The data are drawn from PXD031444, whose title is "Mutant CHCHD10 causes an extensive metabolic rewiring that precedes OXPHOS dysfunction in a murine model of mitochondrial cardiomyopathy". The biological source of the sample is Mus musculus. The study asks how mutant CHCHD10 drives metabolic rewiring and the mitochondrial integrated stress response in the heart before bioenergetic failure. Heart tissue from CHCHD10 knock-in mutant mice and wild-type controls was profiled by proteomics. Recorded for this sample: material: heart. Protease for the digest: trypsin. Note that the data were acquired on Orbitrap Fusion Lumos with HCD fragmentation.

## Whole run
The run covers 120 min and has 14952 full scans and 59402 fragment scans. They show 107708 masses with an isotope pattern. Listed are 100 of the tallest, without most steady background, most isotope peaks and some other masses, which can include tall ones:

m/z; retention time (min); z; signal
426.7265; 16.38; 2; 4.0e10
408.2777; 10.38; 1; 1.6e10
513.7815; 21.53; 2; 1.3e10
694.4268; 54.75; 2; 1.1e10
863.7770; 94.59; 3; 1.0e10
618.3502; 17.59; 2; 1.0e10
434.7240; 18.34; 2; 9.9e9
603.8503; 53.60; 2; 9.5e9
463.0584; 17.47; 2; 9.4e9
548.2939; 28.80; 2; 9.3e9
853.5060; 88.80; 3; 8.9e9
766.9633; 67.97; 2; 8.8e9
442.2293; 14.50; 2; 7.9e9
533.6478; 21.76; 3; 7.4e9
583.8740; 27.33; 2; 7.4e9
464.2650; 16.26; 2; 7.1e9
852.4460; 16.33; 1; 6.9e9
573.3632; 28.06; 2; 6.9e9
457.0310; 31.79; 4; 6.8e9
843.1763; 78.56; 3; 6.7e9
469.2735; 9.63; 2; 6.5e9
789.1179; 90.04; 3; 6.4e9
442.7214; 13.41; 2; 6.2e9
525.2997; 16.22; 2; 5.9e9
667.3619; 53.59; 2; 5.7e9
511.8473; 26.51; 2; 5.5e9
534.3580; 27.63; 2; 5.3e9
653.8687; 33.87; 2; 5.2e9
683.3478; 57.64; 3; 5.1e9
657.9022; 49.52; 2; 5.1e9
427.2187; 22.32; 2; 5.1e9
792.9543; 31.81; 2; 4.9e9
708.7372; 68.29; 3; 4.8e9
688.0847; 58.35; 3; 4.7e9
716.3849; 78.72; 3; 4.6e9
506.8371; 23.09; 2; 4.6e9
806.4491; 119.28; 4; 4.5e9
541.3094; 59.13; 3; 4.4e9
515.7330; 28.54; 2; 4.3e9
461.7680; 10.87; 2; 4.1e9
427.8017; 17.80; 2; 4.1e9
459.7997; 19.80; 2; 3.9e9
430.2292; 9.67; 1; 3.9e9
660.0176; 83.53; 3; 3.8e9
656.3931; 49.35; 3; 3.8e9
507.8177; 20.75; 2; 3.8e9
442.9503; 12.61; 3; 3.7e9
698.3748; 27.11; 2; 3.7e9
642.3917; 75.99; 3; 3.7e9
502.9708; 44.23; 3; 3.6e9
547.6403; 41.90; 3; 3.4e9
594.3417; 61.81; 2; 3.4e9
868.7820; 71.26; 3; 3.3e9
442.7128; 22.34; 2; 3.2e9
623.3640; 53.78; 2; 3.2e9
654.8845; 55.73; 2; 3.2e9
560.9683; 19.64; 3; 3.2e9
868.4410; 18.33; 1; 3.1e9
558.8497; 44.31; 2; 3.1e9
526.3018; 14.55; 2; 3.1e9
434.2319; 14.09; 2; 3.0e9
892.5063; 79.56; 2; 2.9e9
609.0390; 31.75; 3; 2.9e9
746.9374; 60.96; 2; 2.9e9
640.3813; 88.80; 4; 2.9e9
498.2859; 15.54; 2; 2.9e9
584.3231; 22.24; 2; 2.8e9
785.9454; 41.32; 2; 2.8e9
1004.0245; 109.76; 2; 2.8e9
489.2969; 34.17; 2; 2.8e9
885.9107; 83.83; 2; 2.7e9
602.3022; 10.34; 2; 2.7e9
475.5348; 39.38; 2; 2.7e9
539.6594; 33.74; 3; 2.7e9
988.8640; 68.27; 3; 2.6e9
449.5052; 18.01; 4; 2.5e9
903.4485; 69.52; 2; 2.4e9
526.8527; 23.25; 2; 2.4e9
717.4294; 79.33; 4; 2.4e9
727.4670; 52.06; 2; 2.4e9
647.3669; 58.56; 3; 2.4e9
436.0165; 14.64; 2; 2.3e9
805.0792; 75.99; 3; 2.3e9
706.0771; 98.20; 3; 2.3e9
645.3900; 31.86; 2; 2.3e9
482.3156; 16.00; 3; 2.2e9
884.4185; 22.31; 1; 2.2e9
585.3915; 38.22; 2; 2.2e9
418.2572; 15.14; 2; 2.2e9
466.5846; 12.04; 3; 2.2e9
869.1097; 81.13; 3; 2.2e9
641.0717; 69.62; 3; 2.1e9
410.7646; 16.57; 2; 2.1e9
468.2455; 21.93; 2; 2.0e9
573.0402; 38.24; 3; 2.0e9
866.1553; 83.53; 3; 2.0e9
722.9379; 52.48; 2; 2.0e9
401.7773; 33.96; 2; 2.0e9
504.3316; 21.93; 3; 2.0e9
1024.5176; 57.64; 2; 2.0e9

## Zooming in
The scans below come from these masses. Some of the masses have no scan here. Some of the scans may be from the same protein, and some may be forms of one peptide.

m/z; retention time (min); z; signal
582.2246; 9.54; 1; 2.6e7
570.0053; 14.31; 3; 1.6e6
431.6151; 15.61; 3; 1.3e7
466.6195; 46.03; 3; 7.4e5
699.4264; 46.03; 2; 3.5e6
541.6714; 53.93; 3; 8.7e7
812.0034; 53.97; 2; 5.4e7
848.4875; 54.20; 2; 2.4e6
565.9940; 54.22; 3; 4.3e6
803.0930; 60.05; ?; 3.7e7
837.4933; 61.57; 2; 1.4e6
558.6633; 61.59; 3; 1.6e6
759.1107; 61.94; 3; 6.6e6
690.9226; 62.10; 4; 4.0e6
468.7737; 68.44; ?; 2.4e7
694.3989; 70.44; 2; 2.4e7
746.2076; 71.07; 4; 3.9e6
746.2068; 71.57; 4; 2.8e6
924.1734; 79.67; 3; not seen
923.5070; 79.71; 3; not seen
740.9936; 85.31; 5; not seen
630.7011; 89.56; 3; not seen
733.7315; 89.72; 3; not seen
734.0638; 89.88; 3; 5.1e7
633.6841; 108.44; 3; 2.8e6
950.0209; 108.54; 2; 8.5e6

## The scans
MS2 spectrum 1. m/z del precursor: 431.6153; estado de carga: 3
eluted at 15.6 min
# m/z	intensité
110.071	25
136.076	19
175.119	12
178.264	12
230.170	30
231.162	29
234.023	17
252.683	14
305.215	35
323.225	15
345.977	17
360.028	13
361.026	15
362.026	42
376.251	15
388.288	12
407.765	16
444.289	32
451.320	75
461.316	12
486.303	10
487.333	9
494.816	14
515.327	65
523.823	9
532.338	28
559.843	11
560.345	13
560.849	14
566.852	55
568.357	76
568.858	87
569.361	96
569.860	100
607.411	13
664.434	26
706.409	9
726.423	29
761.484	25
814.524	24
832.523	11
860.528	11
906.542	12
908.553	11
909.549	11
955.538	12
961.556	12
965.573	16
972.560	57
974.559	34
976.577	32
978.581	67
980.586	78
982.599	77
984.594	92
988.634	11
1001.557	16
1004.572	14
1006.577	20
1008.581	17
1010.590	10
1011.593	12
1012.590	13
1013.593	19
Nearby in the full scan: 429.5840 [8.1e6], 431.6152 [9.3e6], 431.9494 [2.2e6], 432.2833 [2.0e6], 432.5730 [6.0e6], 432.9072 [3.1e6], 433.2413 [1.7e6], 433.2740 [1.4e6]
Fragment ions:
451.320  y1+
607.411  y3+
664.434  y4+
761.484  y5+
832.523  y6+
461.316  b1+
231.162  b1++
515.327  b2-NH3+
726.423  b5-NH3+
305.215  intact tag
Candidates, best first:
* (tmtpro)-RAPGGVK(tmtpro) | 0.98

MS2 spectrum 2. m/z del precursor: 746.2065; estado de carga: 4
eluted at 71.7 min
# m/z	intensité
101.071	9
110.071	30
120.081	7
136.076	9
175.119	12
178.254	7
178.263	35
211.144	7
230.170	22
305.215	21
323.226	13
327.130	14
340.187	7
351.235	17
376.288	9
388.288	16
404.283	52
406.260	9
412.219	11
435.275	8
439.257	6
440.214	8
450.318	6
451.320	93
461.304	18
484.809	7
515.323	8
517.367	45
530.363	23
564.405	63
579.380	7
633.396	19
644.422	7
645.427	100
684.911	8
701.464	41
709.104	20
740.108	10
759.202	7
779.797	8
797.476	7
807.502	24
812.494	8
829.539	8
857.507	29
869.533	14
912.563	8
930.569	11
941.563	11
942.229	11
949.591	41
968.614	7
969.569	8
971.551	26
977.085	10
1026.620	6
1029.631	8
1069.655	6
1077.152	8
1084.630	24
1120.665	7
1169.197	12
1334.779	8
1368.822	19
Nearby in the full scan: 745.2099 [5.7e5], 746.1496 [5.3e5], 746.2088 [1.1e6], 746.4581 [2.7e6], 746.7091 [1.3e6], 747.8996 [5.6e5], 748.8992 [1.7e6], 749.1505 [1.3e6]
Fragment ions:
451.320  y1+
564.405  y2+
701.464  y3+
351.235  y3++
930.569  y5+
1029.631  y6+
515.323  y6++
1368.822  y9+
684.911  y9++
949.591  y11++
633.396  y11+++
709.104  y14+++
1120.665  y15++
1169.197  y16++
779.797  y16+++
404.283  b1+
517.367  b2+
645.427  b3+
857.507  b5+
971.551  b7+
1084.630  b8+
807.502  b10++
912.563  b12++
977.085  b13++
1026.620  b14++
1077.152  b15++
812.494  y4-NH3+
376.288  a1+
211.144  internal IP
327.130  internal PN(deam)GG
340.187  internal PLE
439.257  internal PLEV
440.214  internal PN(deam)GGI
530.363  internal PK(tmtpro)
968.614  internal PK(tmtpro)PLEV
101.071  immonium Q
110.071  immonium H
305.215  intact tag
Candidates, best first:
* (tmtpro)-VIQPN(deam)GGIPK(tmtpro)PLEVTQHLK(tmtpro) | 0.98

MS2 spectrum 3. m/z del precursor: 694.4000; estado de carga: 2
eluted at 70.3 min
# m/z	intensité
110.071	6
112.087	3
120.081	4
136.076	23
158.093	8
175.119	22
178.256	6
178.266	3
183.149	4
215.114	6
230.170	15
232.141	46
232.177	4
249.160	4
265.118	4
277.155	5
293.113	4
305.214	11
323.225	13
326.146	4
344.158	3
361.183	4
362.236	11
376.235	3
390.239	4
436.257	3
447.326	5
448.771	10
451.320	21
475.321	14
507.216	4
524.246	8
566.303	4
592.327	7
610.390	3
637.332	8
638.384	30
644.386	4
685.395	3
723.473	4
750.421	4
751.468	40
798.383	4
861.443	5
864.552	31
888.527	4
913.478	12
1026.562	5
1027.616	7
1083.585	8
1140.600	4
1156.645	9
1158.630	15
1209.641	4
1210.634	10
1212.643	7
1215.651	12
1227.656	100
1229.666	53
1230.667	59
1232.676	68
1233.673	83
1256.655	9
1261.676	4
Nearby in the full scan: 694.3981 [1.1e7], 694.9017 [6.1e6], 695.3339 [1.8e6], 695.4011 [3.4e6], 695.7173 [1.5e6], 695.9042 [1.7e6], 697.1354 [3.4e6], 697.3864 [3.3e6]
Fragment ions:
175.119  y1+
232.141  y2+
361.183  y3+
524.246  y4+
637.332  y5+
750.421  y6+
913.478  y7+
1026.562  y8+
362.236  b1+
475.321  b2+
638.384  b3+
751.468  b4+
864.552  b5+
1027.616  b6+
158.093  y1-NH3+
215.114  y2-NH3+
344.158  y3-NH3+
507.216  y4-NH3+
447.326  a2+
610.390  a3+
723.473  a4+
685.395  prec-H2O++
390.239  internal IYL
112.087  immonium R-NH3
136.076  immonium Y
305.214  intact tag
Candidates, best first:
* (tmtpro)-GIYLLYEGR | 0.99

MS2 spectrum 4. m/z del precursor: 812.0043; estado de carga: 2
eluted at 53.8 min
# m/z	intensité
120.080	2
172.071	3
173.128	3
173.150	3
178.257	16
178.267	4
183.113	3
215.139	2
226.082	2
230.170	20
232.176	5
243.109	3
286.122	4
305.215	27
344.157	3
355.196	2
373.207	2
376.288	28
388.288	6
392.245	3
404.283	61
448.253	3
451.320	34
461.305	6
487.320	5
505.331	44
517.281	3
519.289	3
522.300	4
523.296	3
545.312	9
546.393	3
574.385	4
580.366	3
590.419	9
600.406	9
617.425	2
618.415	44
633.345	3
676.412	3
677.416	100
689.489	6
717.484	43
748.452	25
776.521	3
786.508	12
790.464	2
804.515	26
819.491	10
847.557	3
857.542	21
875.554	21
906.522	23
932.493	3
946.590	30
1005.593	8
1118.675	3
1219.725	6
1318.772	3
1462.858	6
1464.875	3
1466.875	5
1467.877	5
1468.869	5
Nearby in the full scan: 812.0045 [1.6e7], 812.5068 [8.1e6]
Fragment ions:
451.320  y1+
580.366  y2+
677.416  y3+
748.452  y4+
819.491  y5+
906.522  y6+
1005.593  y7+
1118.675  y8+
1219.725  y9+
404.283  b1+
505.331  b2+
618.415  b3+
717.484  b4+
804.515  b5+
875.554  b6+
946.590  b7+
487.320  b2-H2O+
600.406  b3-H2O+
786.508  b5-H2O+
857.542  b6-H2O+
376.288  a1+
590.419  a3+
689.489  a4+
776.521  a5+
847.557  a6+
215.139  internal TL
305.215  intact tag
Candidates, best first:
* (tmtpro)-VTLVSAAPEK(tmtpro) | 0.99

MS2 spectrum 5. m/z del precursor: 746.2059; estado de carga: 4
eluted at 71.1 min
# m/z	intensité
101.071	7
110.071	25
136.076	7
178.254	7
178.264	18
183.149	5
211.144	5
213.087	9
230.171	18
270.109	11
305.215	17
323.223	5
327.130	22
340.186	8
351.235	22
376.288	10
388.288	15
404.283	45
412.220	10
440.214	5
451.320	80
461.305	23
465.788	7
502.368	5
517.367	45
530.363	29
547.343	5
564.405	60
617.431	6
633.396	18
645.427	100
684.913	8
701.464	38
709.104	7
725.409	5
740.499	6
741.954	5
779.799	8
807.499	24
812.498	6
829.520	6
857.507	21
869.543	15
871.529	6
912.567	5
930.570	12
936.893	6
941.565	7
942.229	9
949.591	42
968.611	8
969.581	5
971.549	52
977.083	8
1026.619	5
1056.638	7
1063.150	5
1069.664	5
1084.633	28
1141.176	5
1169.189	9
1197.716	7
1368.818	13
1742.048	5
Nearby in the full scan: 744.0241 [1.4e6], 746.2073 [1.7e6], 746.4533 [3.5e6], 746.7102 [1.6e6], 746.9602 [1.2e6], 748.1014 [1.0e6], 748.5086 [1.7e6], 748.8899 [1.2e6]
Same precursor as scan 2. Shared peaks include scan 2's y5+, y9+, y9++, y11++, y11+++, y14+++, y16++ and y16+++.
Fragment ions:
451.320  y1+
564.405  y2+
701.464  y3+
351.235  y3++
829.520  y4+
930.570  y5+
465.788  y5++
1368.818  y9+
684.913  y9++
949.591  y11++
633.396  y11+++
1063.150  y14++
709.104  y14+++
1169.189  y16++
779.799  y16+++
404.283  b1+
517.367  b2+
645.427  b3+
857.507  b5+
971.549  b7+
1084.633  b8+
807.499  b10++
912.567  b12++
977.083  b13++
1026.619  b14++
1141.176  b16++
812.498  y4-NH3+
376.288  a1+
617.431  a3+
1056.638  a8+
741.954  prec-NH3++++
183.149  internal IP-CO
211.144  internal IP
213.087  internal PN(deam)
270.109  internal PN(deam)G
327.130  internal PN(deam)GG
340.186  internal PLE
440.214  internal PN(deam)GGI
502.368  internal PK(tmtpro)-CO
530.363  internal PK(tmtpro)
740.499  internal IPK(tmtpro)P
869.543  internal PK(tmtpro)PLE
968.611  internal PK(tmtpro)PLEV
101.071  immonium Q
110.071  immonium H
305.215  intact tag
Candidates, best first:
* (tmtpro)-VIQPN(deam)GGIPK(tmtpro)PLEVTQHLK(tmtpro) | 0.98

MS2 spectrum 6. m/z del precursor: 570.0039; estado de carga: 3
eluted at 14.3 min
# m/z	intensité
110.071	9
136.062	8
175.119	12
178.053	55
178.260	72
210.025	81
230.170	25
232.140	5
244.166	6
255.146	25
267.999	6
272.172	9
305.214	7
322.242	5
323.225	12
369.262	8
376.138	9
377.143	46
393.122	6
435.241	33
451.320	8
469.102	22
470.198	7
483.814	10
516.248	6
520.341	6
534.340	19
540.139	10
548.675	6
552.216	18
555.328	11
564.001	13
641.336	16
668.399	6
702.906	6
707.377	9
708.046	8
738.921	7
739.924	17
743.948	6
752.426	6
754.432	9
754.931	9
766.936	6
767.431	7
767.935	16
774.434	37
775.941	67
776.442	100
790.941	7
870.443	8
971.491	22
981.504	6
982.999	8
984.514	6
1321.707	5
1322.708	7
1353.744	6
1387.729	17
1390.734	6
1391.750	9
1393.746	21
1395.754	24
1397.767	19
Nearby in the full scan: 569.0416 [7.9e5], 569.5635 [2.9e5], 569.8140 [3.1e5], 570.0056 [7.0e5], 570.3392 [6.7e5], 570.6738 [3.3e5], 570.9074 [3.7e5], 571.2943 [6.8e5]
Fragment ions:
175.119  y1+
272.172  y2+
641.336  y6+
870.443  y9+
971.491  y10+
369.262  b1++
483.814  b4++
534.340  b5++
668.399  b8++
255.146  y2-NH3+
564.001  prec-H2O+++
305.214  intact tag
Candidates, best first:
* (tmtpro)-K(tmtpro)TGATPNGTPR | 0.85

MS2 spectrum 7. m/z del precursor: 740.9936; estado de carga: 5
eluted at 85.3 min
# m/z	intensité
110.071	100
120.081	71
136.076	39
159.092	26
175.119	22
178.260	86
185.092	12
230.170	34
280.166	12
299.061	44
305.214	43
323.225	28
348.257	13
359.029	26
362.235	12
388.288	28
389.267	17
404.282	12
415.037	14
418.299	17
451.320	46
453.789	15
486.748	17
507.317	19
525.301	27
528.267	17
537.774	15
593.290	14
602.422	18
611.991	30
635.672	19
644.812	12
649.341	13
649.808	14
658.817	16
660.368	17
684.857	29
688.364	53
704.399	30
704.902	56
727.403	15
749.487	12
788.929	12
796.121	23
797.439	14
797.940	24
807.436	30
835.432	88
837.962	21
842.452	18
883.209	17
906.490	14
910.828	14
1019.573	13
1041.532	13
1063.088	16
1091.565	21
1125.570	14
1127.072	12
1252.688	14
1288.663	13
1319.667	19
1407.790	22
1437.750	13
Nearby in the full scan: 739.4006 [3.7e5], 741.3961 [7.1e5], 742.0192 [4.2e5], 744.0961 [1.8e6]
Fragment ions:
175.119  y1+
389.267  y4++
453.789  y5++
1407.790  y10+
704.399  y10++
797.439  y11++
362.235  b1+
525.301  b2+
688.364  b3+
835.432  b4+
486.748  b5++
658.817  b8++
788.929  y11-NH3++
528.267  b6-H2O++
649.808  b8-H2O++
660.368  a3+
807.436  a4+
110.071  immonium H
120.081  immonium F
136.076  immonium Y
159.092  immonium W
305.214  intact tag
797.940  y11++ isotope
Candidates, best first:
* (tmtpro)-GYYFHTENPFK(tmtpro)DWPGAFEEGLK(tmtpro)R | 0.99

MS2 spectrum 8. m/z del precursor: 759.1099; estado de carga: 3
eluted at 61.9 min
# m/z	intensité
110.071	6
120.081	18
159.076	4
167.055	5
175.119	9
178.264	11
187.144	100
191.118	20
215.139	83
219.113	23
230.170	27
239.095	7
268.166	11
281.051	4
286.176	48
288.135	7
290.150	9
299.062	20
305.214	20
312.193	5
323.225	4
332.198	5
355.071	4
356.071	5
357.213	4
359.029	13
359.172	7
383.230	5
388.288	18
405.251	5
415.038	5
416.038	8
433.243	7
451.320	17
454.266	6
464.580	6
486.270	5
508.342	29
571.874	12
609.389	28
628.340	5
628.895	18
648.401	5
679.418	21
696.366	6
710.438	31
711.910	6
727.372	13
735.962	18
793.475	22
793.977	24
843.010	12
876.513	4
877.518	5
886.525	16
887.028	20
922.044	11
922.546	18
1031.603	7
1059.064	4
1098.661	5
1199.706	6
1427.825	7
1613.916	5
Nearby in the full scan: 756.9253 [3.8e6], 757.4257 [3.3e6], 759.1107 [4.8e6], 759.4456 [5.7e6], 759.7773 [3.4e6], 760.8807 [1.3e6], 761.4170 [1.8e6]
Fragment ions:
451.320  y1+
508.342  y2+
609.389  y3+
710.438  y4+
571.874  y5++
628.895  y6++
679.418  y7++
735.962  y8++
793.475  y9++
843.010  y10++
886.525  y11++
922.044  y12++
215.139  b2+
286.176  b3+
433.243  b4+
877.518  y11-H2O++
268.166  b3-H2O+
486.270  b5-H2O+
187.144  a2+
405.251  a4+
159.076  internal AS
191.118  internal AF-CO
219.113  internal AF
290.150  internal AFA
332.198  internal LAF
648.401  internal TNK(tmtpro)
120.081  immonium F
305.214  intact tag
793.977  y9++ isotope
887.028  y11++ isotope
922.546  y12++ isotope
Candidates, best first:
* TLAFASVDLTNK(tmtpro)TTGK(tmtpro) | 0.99

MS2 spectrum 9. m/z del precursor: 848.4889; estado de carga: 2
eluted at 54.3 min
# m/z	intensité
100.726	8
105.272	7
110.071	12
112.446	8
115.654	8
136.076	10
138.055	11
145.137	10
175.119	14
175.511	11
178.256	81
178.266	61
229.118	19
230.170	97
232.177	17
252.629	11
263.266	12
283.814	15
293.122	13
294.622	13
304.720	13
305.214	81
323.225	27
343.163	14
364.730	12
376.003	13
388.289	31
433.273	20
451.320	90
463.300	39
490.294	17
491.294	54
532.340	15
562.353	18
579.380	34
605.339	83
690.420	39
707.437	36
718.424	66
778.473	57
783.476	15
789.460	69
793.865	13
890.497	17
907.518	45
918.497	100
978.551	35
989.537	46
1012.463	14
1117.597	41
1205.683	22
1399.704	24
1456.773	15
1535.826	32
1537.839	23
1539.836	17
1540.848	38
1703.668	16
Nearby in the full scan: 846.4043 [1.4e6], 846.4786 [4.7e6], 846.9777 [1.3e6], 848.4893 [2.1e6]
Fragment ions:
451.320  y1+
579.380  y2+
707.437  y3+
778.473  y4+
907.518  y5+
978.551  y6+
1205.683  y8+
491.294  b1+
605.339  b2+
718.424  b3+
789.460  b4+
918.497  b5+
989.537  b6+
1117.597  b7+
562.353  y2-NH3+
890.497  y5-NH3+
463.300  a1+
690.420  a3+
305.214  intact tag
Candidates, best first:
* (tmtpro)-WNLAEAQQK(tmtpro) | 0.99

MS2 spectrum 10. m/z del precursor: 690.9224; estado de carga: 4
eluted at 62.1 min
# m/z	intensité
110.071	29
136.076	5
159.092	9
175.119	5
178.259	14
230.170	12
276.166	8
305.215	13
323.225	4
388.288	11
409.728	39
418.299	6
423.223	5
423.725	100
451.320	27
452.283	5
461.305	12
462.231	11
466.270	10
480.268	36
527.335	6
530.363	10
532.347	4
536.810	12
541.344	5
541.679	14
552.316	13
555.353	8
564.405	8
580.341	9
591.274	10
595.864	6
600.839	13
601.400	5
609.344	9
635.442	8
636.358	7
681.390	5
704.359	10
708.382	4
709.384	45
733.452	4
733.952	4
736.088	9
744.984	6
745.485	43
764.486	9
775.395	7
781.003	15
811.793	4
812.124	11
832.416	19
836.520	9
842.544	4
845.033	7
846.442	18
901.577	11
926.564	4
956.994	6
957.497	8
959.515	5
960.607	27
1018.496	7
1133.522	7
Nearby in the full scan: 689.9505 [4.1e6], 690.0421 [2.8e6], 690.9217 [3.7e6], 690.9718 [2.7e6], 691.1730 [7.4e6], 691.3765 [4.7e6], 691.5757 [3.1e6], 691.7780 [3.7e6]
Fragment ions:
451.320  y1+
564.405  y2+
635.442  y3+
764.486  y4+
960.607  y6+
745.485  y8++
781.003  y9++
845.033  y10++
901.577  y11++
452.283  b1+
580.341  b2+
709.384  b3+
846.442  b4+
423.725  b4++
480.268  b5++
536.810  b6++
600.839  b7++
636.358  b8++
836.520  y10-NH3++
681.390  a3+
530.363  internal PK(tmtpro)
601.400  internal APK(tmtpro)
926.564  internal PK(tmtpro)PVEA
110.071  immonium H
305.215  intact tag
Candidates, best first:
* (tmtpro)-FQEHIIQAPK(tmtpro)PVEAIK(tmtpro) | 0.99

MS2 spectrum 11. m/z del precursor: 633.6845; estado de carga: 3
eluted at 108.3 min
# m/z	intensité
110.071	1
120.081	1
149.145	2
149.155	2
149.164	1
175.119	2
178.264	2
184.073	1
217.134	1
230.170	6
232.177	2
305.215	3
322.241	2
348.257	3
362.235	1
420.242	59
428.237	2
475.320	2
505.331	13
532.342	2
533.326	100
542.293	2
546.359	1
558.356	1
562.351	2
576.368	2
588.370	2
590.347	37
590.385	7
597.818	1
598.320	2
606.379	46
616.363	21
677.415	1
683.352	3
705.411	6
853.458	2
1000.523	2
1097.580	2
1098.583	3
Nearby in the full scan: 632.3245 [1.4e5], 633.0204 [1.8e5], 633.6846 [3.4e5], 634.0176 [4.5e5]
Fragment ions:
175.119  y1+
683.352  y5+
853.458  y7+
1000.523  y8+
1097.580  y9+
597.818  y10++
362.235  b1+
475.320  b2+
576.368  b3+
705.411  b4+
558.356  b3-H2O+
677.415  a4+
120.081  immonium F
305.215  intact tag
598.320  y10++ isotope
1098.583  y9+ isotope
Candidates, best first:
* (tmtpro)-GITEPPFGIFVFDR | 0.90

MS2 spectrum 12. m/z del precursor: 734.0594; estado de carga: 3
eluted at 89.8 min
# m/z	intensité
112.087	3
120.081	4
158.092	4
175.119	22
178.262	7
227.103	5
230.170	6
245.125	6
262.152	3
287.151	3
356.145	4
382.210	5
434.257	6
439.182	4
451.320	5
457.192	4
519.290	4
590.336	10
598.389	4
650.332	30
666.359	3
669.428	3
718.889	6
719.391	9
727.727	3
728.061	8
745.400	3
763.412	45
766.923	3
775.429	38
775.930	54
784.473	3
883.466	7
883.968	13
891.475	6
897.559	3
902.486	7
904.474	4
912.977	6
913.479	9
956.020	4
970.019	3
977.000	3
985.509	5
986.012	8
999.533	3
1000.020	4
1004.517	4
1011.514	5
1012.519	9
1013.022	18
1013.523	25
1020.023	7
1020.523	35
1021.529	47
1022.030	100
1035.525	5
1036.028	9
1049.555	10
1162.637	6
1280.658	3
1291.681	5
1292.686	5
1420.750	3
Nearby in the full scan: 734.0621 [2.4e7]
Fragment ions:
175.119  y1+
262.152  y2+
519.290  y5+
666.359  y6+
382.210  y7++
590.336  y10++
775.429  y13++
883.466  y15++
434.257  b1+
650.332  b3+
763.412  b4+
891.475  b5+
1020.523  b6+
718.889  b9++
912.977  b13++
158.092  y1-NH3+
245.125  y2-NH3+
902.486  y8-NH3+
1049.555  y9-NH3+
1162.637  y10-NH3+
1291.681  y11-NH3+
745.400  b4-H2O+
1004.517  b15-NH3++
727.727  prec-H2O+++
728.061  prec-NH3+++
112.087  immonium R-NH3
120.081  immonium F
719.391  b9++ isotope
775.930  y13++ isotope
883.968  y15++ isotope
913.479  b13++ isotope
1021.529  b6+ isotope
1292.686  y11-NH3+ isotope
Candidates, best first:
* (tmtpro)-ETDLQELFRPFGSISR as its M+1 isotope | 0.90

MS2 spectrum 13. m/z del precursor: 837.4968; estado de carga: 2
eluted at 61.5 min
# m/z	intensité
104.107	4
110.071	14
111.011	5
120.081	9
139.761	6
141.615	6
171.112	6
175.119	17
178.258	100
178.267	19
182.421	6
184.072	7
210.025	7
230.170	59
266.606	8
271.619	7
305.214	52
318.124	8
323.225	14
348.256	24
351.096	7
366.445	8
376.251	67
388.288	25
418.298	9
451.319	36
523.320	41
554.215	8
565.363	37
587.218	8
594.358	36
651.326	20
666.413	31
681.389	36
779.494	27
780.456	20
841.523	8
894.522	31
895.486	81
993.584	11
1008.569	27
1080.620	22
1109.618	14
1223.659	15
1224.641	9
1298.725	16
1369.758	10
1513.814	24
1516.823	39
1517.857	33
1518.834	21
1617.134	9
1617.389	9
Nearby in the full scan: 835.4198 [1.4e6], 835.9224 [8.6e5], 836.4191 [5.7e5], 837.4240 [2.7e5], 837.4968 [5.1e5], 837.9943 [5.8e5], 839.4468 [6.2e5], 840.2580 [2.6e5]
Fragment ions:
451.319  y1+
565.363  y2+
666.413  y3+
779.494  y4+
894.522  y5+
993.584  y6+
1080.620  y7+
1298.725  y9+
376.251  b1+
523.320  b2+
594.358  b3+
681.389  b4+
780.456  b5+
895.486  b6+
1008.569  b7+
1109.618  b8+
1223.659  b9+
348.256  a1+
120.081  immonium F
305.214  intact tag
Candidates, best first:
* (tmtpro)-AFASVDLTNK(tmtpro) | 0.90

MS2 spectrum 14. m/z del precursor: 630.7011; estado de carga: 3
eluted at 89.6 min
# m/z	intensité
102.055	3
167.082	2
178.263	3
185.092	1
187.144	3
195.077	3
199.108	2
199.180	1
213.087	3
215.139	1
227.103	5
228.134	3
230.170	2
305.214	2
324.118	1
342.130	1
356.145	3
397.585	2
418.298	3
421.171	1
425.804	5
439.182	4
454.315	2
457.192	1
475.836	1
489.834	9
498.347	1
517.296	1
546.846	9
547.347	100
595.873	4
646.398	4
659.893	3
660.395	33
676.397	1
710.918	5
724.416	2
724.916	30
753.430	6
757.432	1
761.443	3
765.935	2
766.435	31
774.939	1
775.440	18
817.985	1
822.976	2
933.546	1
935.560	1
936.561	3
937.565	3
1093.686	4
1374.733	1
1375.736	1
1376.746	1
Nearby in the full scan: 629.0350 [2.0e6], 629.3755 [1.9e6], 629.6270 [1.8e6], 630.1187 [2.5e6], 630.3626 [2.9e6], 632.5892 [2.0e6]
Fragment ions: none made
Candidates, best first: unassigned

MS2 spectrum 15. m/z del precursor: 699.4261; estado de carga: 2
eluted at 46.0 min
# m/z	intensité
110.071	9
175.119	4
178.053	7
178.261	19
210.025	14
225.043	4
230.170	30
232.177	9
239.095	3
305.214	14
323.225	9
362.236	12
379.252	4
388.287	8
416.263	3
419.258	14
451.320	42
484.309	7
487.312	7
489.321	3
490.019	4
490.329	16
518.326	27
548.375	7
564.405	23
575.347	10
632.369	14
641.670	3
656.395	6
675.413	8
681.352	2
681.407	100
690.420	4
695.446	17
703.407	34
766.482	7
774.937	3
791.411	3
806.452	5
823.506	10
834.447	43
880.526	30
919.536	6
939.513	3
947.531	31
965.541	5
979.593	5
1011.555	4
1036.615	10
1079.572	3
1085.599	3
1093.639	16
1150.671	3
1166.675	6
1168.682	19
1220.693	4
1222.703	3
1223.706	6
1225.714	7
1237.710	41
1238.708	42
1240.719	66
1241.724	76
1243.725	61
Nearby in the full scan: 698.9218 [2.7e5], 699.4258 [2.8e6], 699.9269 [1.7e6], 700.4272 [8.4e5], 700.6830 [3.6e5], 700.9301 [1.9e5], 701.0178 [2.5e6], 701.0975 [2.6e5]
Fragment ions:
451.320  y1+
564.405  y2+
695.446  y3+
766.482  y4+
823.506  y5+
880.526  y6+
979.593  y7+
1036.615  y8+
362.236  b1+
419.258  b2+
518.326  b3+
575.347  b4+
632.369  b5+
703.407  b6+
834.447  b7+
947.531  b8+
490.329  a3+
675.413  a6+
806.452  a7+
919.536  a8+
690.420  prec-H2O++
305.214  intact tag
Candidates, best first:
* (tmtpro)-GGVGGAMLK(tmtpro) | 0.99

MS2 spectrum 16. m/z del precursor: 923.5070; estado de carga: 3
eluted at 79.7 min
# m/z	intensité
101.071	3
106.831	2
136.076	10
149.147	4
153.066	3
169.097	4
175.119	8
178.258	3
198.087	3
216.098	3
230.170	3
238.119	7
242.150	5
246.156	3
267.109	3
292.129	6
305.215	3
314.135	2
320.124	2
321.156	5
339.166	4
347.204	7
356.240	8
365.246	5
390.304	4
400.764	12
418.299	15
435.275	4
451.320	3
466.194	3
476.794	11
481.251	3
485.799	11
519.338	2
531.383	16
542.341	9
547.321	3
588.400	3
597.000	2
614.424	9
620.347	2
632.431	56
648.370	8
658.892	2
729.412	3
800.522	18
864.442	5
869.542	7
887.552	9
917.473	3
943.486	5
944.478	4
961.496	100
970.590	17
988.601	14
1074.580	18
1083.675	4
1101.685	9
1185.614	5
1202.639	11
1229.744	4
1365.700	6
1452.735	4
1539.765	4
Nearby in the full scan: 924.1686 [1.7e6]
Fragment ions:
175.119  y1+
246.156  y2+
347.204  y3+
547.321  y5+
648.370  y6+
864.442  y8+
961.496  y9+
481.251  y9++
1074.580  y10+
1202.639  y11+
1365.700  y12+
1452.735  y13+
1539.765  y14+
418.299  b1+
531.383  b2+
632.431  b3+
800.522  b5+
887.552  b6+
988.601  b7+
1101.685  b8+
1229.744  b9+
943.486  y9-H2O+
944.478  y9-NH3+
1185.614  y11-NH3+
614.424  b3-H2O+
869.542  b6-H2O+
970.590  b7-H2O+
1083.675  b8-H2O+
390.304  a1+
169.097  internal PA
198.087  internal QS-H2O
216.098  internal QS
242.150  internal LQ
292.129  internal YQ
314.135  internal PSE
466.194  internal QSSY
101.071  immonium Q
136.076  immonium Y
305.215  intact tag
Candidates, best first:
* (tmtpro)-ILTPASTLQSSYQIPSETSITAR | 0.99

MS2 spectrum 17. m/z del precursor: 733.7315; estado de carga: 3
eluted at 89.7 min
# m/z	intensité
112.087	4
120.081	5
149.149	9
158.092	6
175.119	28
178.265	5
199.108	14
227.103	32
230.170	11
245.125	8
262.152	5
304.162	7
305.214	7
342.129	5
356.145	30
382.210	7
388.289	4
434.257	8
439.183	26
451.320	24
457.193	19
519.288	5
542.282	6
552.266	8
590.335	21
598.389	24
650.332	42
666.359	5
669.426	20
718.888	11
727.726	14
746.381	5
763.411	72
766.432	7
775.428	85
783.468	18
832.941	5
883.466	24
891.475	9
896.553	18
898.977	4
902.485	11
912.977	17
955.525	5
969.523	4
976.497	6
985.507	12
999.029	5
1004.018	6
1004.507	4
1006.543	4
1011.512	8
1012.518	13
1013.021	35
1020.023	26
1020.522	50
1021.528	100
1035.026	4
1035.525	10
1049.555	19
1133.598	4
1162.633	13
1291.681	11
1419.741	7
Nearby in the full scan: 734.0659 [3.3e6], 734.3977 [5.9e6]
Fragment ions:
175.119  y1+
262.152  y2+
519.288  y5+
666.359  y6+
382.210  y7++
590.335  y10++
775.428  y13++
832.941  y14++
883.466  y15++
434.257  b1+
650.332  b3+
763.411  b4+
891.475  b5+
1020.522  b6+
1133.598  b7+
718.888  b9++
912.977  b13++
969.523  b14++
158.092  y1-NH3+
245.125  y2-NH3+
746.381  y7-NH3+
902.485  y8-NH3+
1049.555  y9-NH3+
1162.633  y10-NH3+
1291.681  y11-NH3+
1419.741  b9-NH3+
727.726  prec-H2O+++
112.087  immonium R-NH3
120.081  immonium F
305.214  intact tag
Candidates, best first:
* (tmtpro)-ETDLQELFRPFGSISR | 0.99

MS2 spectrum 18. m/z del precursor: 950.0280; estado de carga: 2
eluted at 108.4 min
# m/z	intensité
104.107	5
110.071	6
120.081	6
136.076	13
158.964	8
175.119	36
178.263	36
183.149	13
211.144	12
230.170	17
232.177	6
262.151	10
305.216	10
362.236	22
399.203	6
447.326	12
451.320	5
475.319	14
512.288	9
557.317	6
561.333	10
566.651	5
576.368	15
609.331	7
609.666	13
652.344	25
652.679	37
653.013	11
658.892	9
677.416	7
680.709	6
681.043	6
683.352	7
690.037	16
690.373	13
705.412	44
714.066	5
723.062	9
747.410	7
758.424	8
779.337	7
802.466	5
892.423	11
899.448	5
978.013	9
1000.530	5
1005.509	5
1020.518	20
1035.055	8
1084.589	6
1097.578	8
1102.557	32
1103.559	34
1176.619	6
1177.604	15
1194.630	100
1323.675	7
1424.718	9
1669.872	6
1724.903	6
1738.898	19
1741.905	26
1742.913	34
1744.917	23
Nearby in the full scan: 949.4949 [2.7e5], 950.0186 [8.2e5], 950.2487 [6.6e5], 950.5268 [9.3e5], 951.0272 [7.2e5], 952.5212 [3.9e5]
Same neutral mass as scan 11, at another charge and at about the same time. Shared peaks include scan 11's b1+, b2+, b3+, b4+, y1+, y5+, y8+ and y9+.
Fragment ions:
175.119  y1+
683.352  y5+
1000.530  y8+
1097.578  y9+
1194.630  y10+
1323.675  y11+
1424.718  y12+
362.236  b1+
475.319  b2+
576.368  b3+
705.412  b4+
802.466  b5+
1176.619  y10-H2O+
1177.604  y10-NH3+
447.326  a2+
677.416  a4+
399.203  internal PPFG
512.288  internal PPFGI
120.081  immonium F
305.216  intact tag
Candidates, best first:
* (tmtpro)-GITEPPFGIFVFDR | 0.90

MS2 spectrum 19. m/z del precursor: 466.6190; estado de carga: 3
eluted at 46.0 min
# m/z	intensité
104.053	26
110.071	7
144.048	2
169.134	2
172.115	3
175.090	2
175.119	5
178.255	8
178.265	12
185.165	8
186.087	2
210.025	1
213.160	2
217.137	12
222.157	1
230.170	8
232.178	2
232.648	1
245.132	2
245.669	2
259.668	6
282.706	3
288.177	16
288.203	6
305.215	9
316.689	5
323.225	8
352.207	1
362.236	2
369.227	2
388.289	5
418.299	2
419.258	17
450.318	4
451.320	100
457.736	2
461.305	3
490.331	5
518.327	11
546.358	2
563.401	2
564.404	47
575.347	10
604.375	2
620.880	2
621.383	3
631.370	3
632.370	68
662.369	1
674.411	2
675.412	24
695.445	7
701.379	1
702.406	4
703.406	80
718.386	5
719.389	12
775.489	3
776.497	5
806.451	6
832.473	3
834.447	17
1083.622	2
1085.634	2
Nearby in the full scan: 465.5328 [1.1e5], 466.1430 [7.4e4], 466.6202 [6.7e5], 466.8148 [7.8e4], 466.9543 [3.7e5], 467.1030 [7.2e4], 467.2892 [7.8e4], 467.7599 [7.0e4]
Same neutral mass as scan 15, in a different charge state and at about the same time. Shared peaks include that scan's b3+, b4+, b5+, b6+, b7+, y1+, y2+ and y3+.
Fragment ions:
451.320  y1+
564.404  y2+
282.706  y2++
695.445  y3+
362.236  b1+
419.258  b2+
518.327  b3+
575.347  b4+
632.370  b5+
703.406  b6+
834.447  b7+
490.331  a3+
604.375  a5+
675.412  a6+
806.451  a7+
186.087  internal GGA
217.137  internal ML-CO
245.132  internal ML
104.053  immonium M
305.215  intact tag
Candidates, best first:
* (tmtpro)-GGVGGAMLK(tmtpro) | 0.99

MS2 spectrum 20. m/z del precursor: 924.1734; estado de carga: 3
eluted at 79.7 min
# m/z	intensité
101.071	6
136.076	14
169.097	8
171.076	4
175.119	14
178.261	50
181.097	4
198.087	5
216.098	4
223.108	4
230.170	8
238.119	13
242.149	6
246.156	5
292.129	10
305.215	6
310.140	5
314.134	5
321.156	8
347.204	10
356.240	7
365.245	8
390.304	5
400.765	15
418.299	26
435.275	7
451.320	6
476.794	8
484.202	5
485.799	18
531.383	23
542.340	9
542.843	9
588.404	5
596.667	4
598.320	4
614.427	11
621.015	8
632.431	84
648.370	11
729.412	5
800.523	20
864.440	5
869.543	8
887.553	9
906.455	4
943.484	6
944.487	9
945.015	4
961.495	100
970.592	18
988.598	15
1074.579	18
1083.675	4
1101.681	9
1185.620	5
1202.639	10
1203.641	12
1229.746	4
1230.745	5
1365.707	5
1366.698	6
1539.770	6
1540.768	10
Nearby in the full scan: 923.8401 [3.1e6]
Fragment ions:
175.119  y1+
246.156  y2+
347.204  y3+
648.370  y6+
864.440  y8+
961.495  y9+
1074.579  y10+
1202.639  y11+
1365.707  y12+
1539.770  y14+
418.299  b1+
531.383  b2+
632.431  b3+
800.523  b5+
887.553  b6+
988.598  b7+
1101.681  b8+
1229.746  b9+
943.484  y9-H2O+
1185.620  y11-NH3+
614.427  b3-H2O+
869.543  b6-H2O+
970.592  b7-H2O+
1083.675  b8-H2O+
390.304  a1+
169.097  internal PA
198.087  internal QS-H2O
216.098  internal QS
242.149  internal LQ
292.129  internal YQ
314.134  internal PSE
598.320  internal PASTLQ
101.071  immonium Q
136.076  immonium Y
305.215  intact tag
944.487  y9-H2O+ isotope
1203.641  y11+ isotope
1230.745  b9+ isotope
1540.768  y14+ isotope
Candidates, best first:
* (tmtpro)-ILTPASTLQSSYQIPSETSITAR as its M+2 isotope | 0.98

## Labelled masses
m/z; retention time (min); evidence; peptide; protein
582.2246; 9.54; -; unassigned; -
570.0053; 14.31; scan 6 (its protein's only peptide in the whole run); (tmtpro)-K(tmtpro)TGATPNGTPR; Rragd (rests on one peptide)
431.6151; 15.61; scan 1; (tmtpro)-RAPGGVK(tmtpro); Mlf1
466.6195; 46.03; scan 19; (tmtpro)-GGVGGAMLK(tmtpro); Dsg2
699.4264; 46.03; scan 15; (tmtpro)-GGVGGAMLK(tmtpro); Dsg2
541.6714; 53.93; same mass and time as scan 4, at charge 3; (tmtpro)-VTLVSAAPEK(tmtpro); Acot13
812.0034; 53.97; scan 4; (tmtpro)-VTLVSAAPEK(tmtpro); Acot13
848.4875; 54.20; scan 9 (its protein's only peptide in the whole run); (tmtpro)-WNLAEAQQK(tmtpro); Cdc37l1 (rests on one peptide)
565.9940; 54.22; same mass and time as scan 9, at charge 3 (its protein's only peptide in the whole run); (tmtpro)-WNLAEAQQK(tmtpro); Cdc37l1 (rests on one peptide)
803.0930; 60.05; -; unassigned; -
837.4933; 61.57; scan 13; (tmtpro)-AFASVDLTNK(tmtpro); Acot13
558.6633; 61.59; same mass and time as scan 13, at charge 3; (tmtpro)-AFASVDLTNK(tmtpro); Acot13
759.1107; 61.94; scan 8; TLAFASVDLTNK(tmtpro)TTGK(tmtpro); Acot13
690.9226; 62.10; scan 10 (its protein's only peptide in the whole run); (tmtpro)-FQEHIIQAPK(tmtpro)PVEAIK(tmtpro); Chordc1 (rests on one peptide)
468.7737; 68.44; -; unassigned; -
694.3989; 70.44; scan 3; (tmtpro)-GIYLLYEGR; Taco1
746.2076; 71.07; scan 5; (tmtpro)-VIQPN(deam)GGIPK(tmtpro)PLEVTQHLK(tmtpro); Dsg2
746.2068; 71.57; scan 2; (tmtpro)-VIQPN(deam)GGIPK(tmtpro)PLEVTQHLK(tmtpro); Dsg2
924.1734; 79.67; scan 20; (tmtpro)-ILTPASTLQSSYQIPSETSITAR as its M+2 isotope; Dsg2
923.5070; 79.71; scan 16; (tmtpro)-ILTPASTLQSSYQIPSETSITAR; Dsg2
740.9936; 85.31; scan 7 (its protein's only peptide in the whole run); (tmtpro)-GYYFHTENPFK(tmtpro)DWPGAFEEGLK(tmtpro)R; Pex5l (rests on one peptide)
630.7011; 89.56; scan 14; unassigned; -
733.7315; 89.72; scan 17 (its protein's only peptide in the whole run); (tmtpro)-ETDLQELFRPFGSISR; Eif3g (rests on one peptide)
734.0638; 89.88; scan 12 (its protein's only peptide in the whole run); (tmtpro)-ETDLQELFRPFGSISR as its M+1 isotope; Eif3g (rests on one peptide)
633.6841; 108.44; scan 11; (tmtpro)-GITEPPFGIFVFDR; Dsg2
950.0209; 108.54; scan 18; (tmtpro)-GITEPPFGIFVFDR; Dsg2

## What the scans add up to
- Scans 2, 5, 11, 15, 16, 18, 19 and 20: 4 peptides of Desmoglein-2 (Dsg2, O55111). These scans cover residues 98-111, 690-698, 994-1012 and 1054-1076 of its 1122 residues.
- Scans 4, 8 and 13: 3 peptides of Acyl-coenzyme A thioesterase 13 (Acot13, Q9CQR4). These scans cover residues 28-37 and 112-127 of its 140 residues.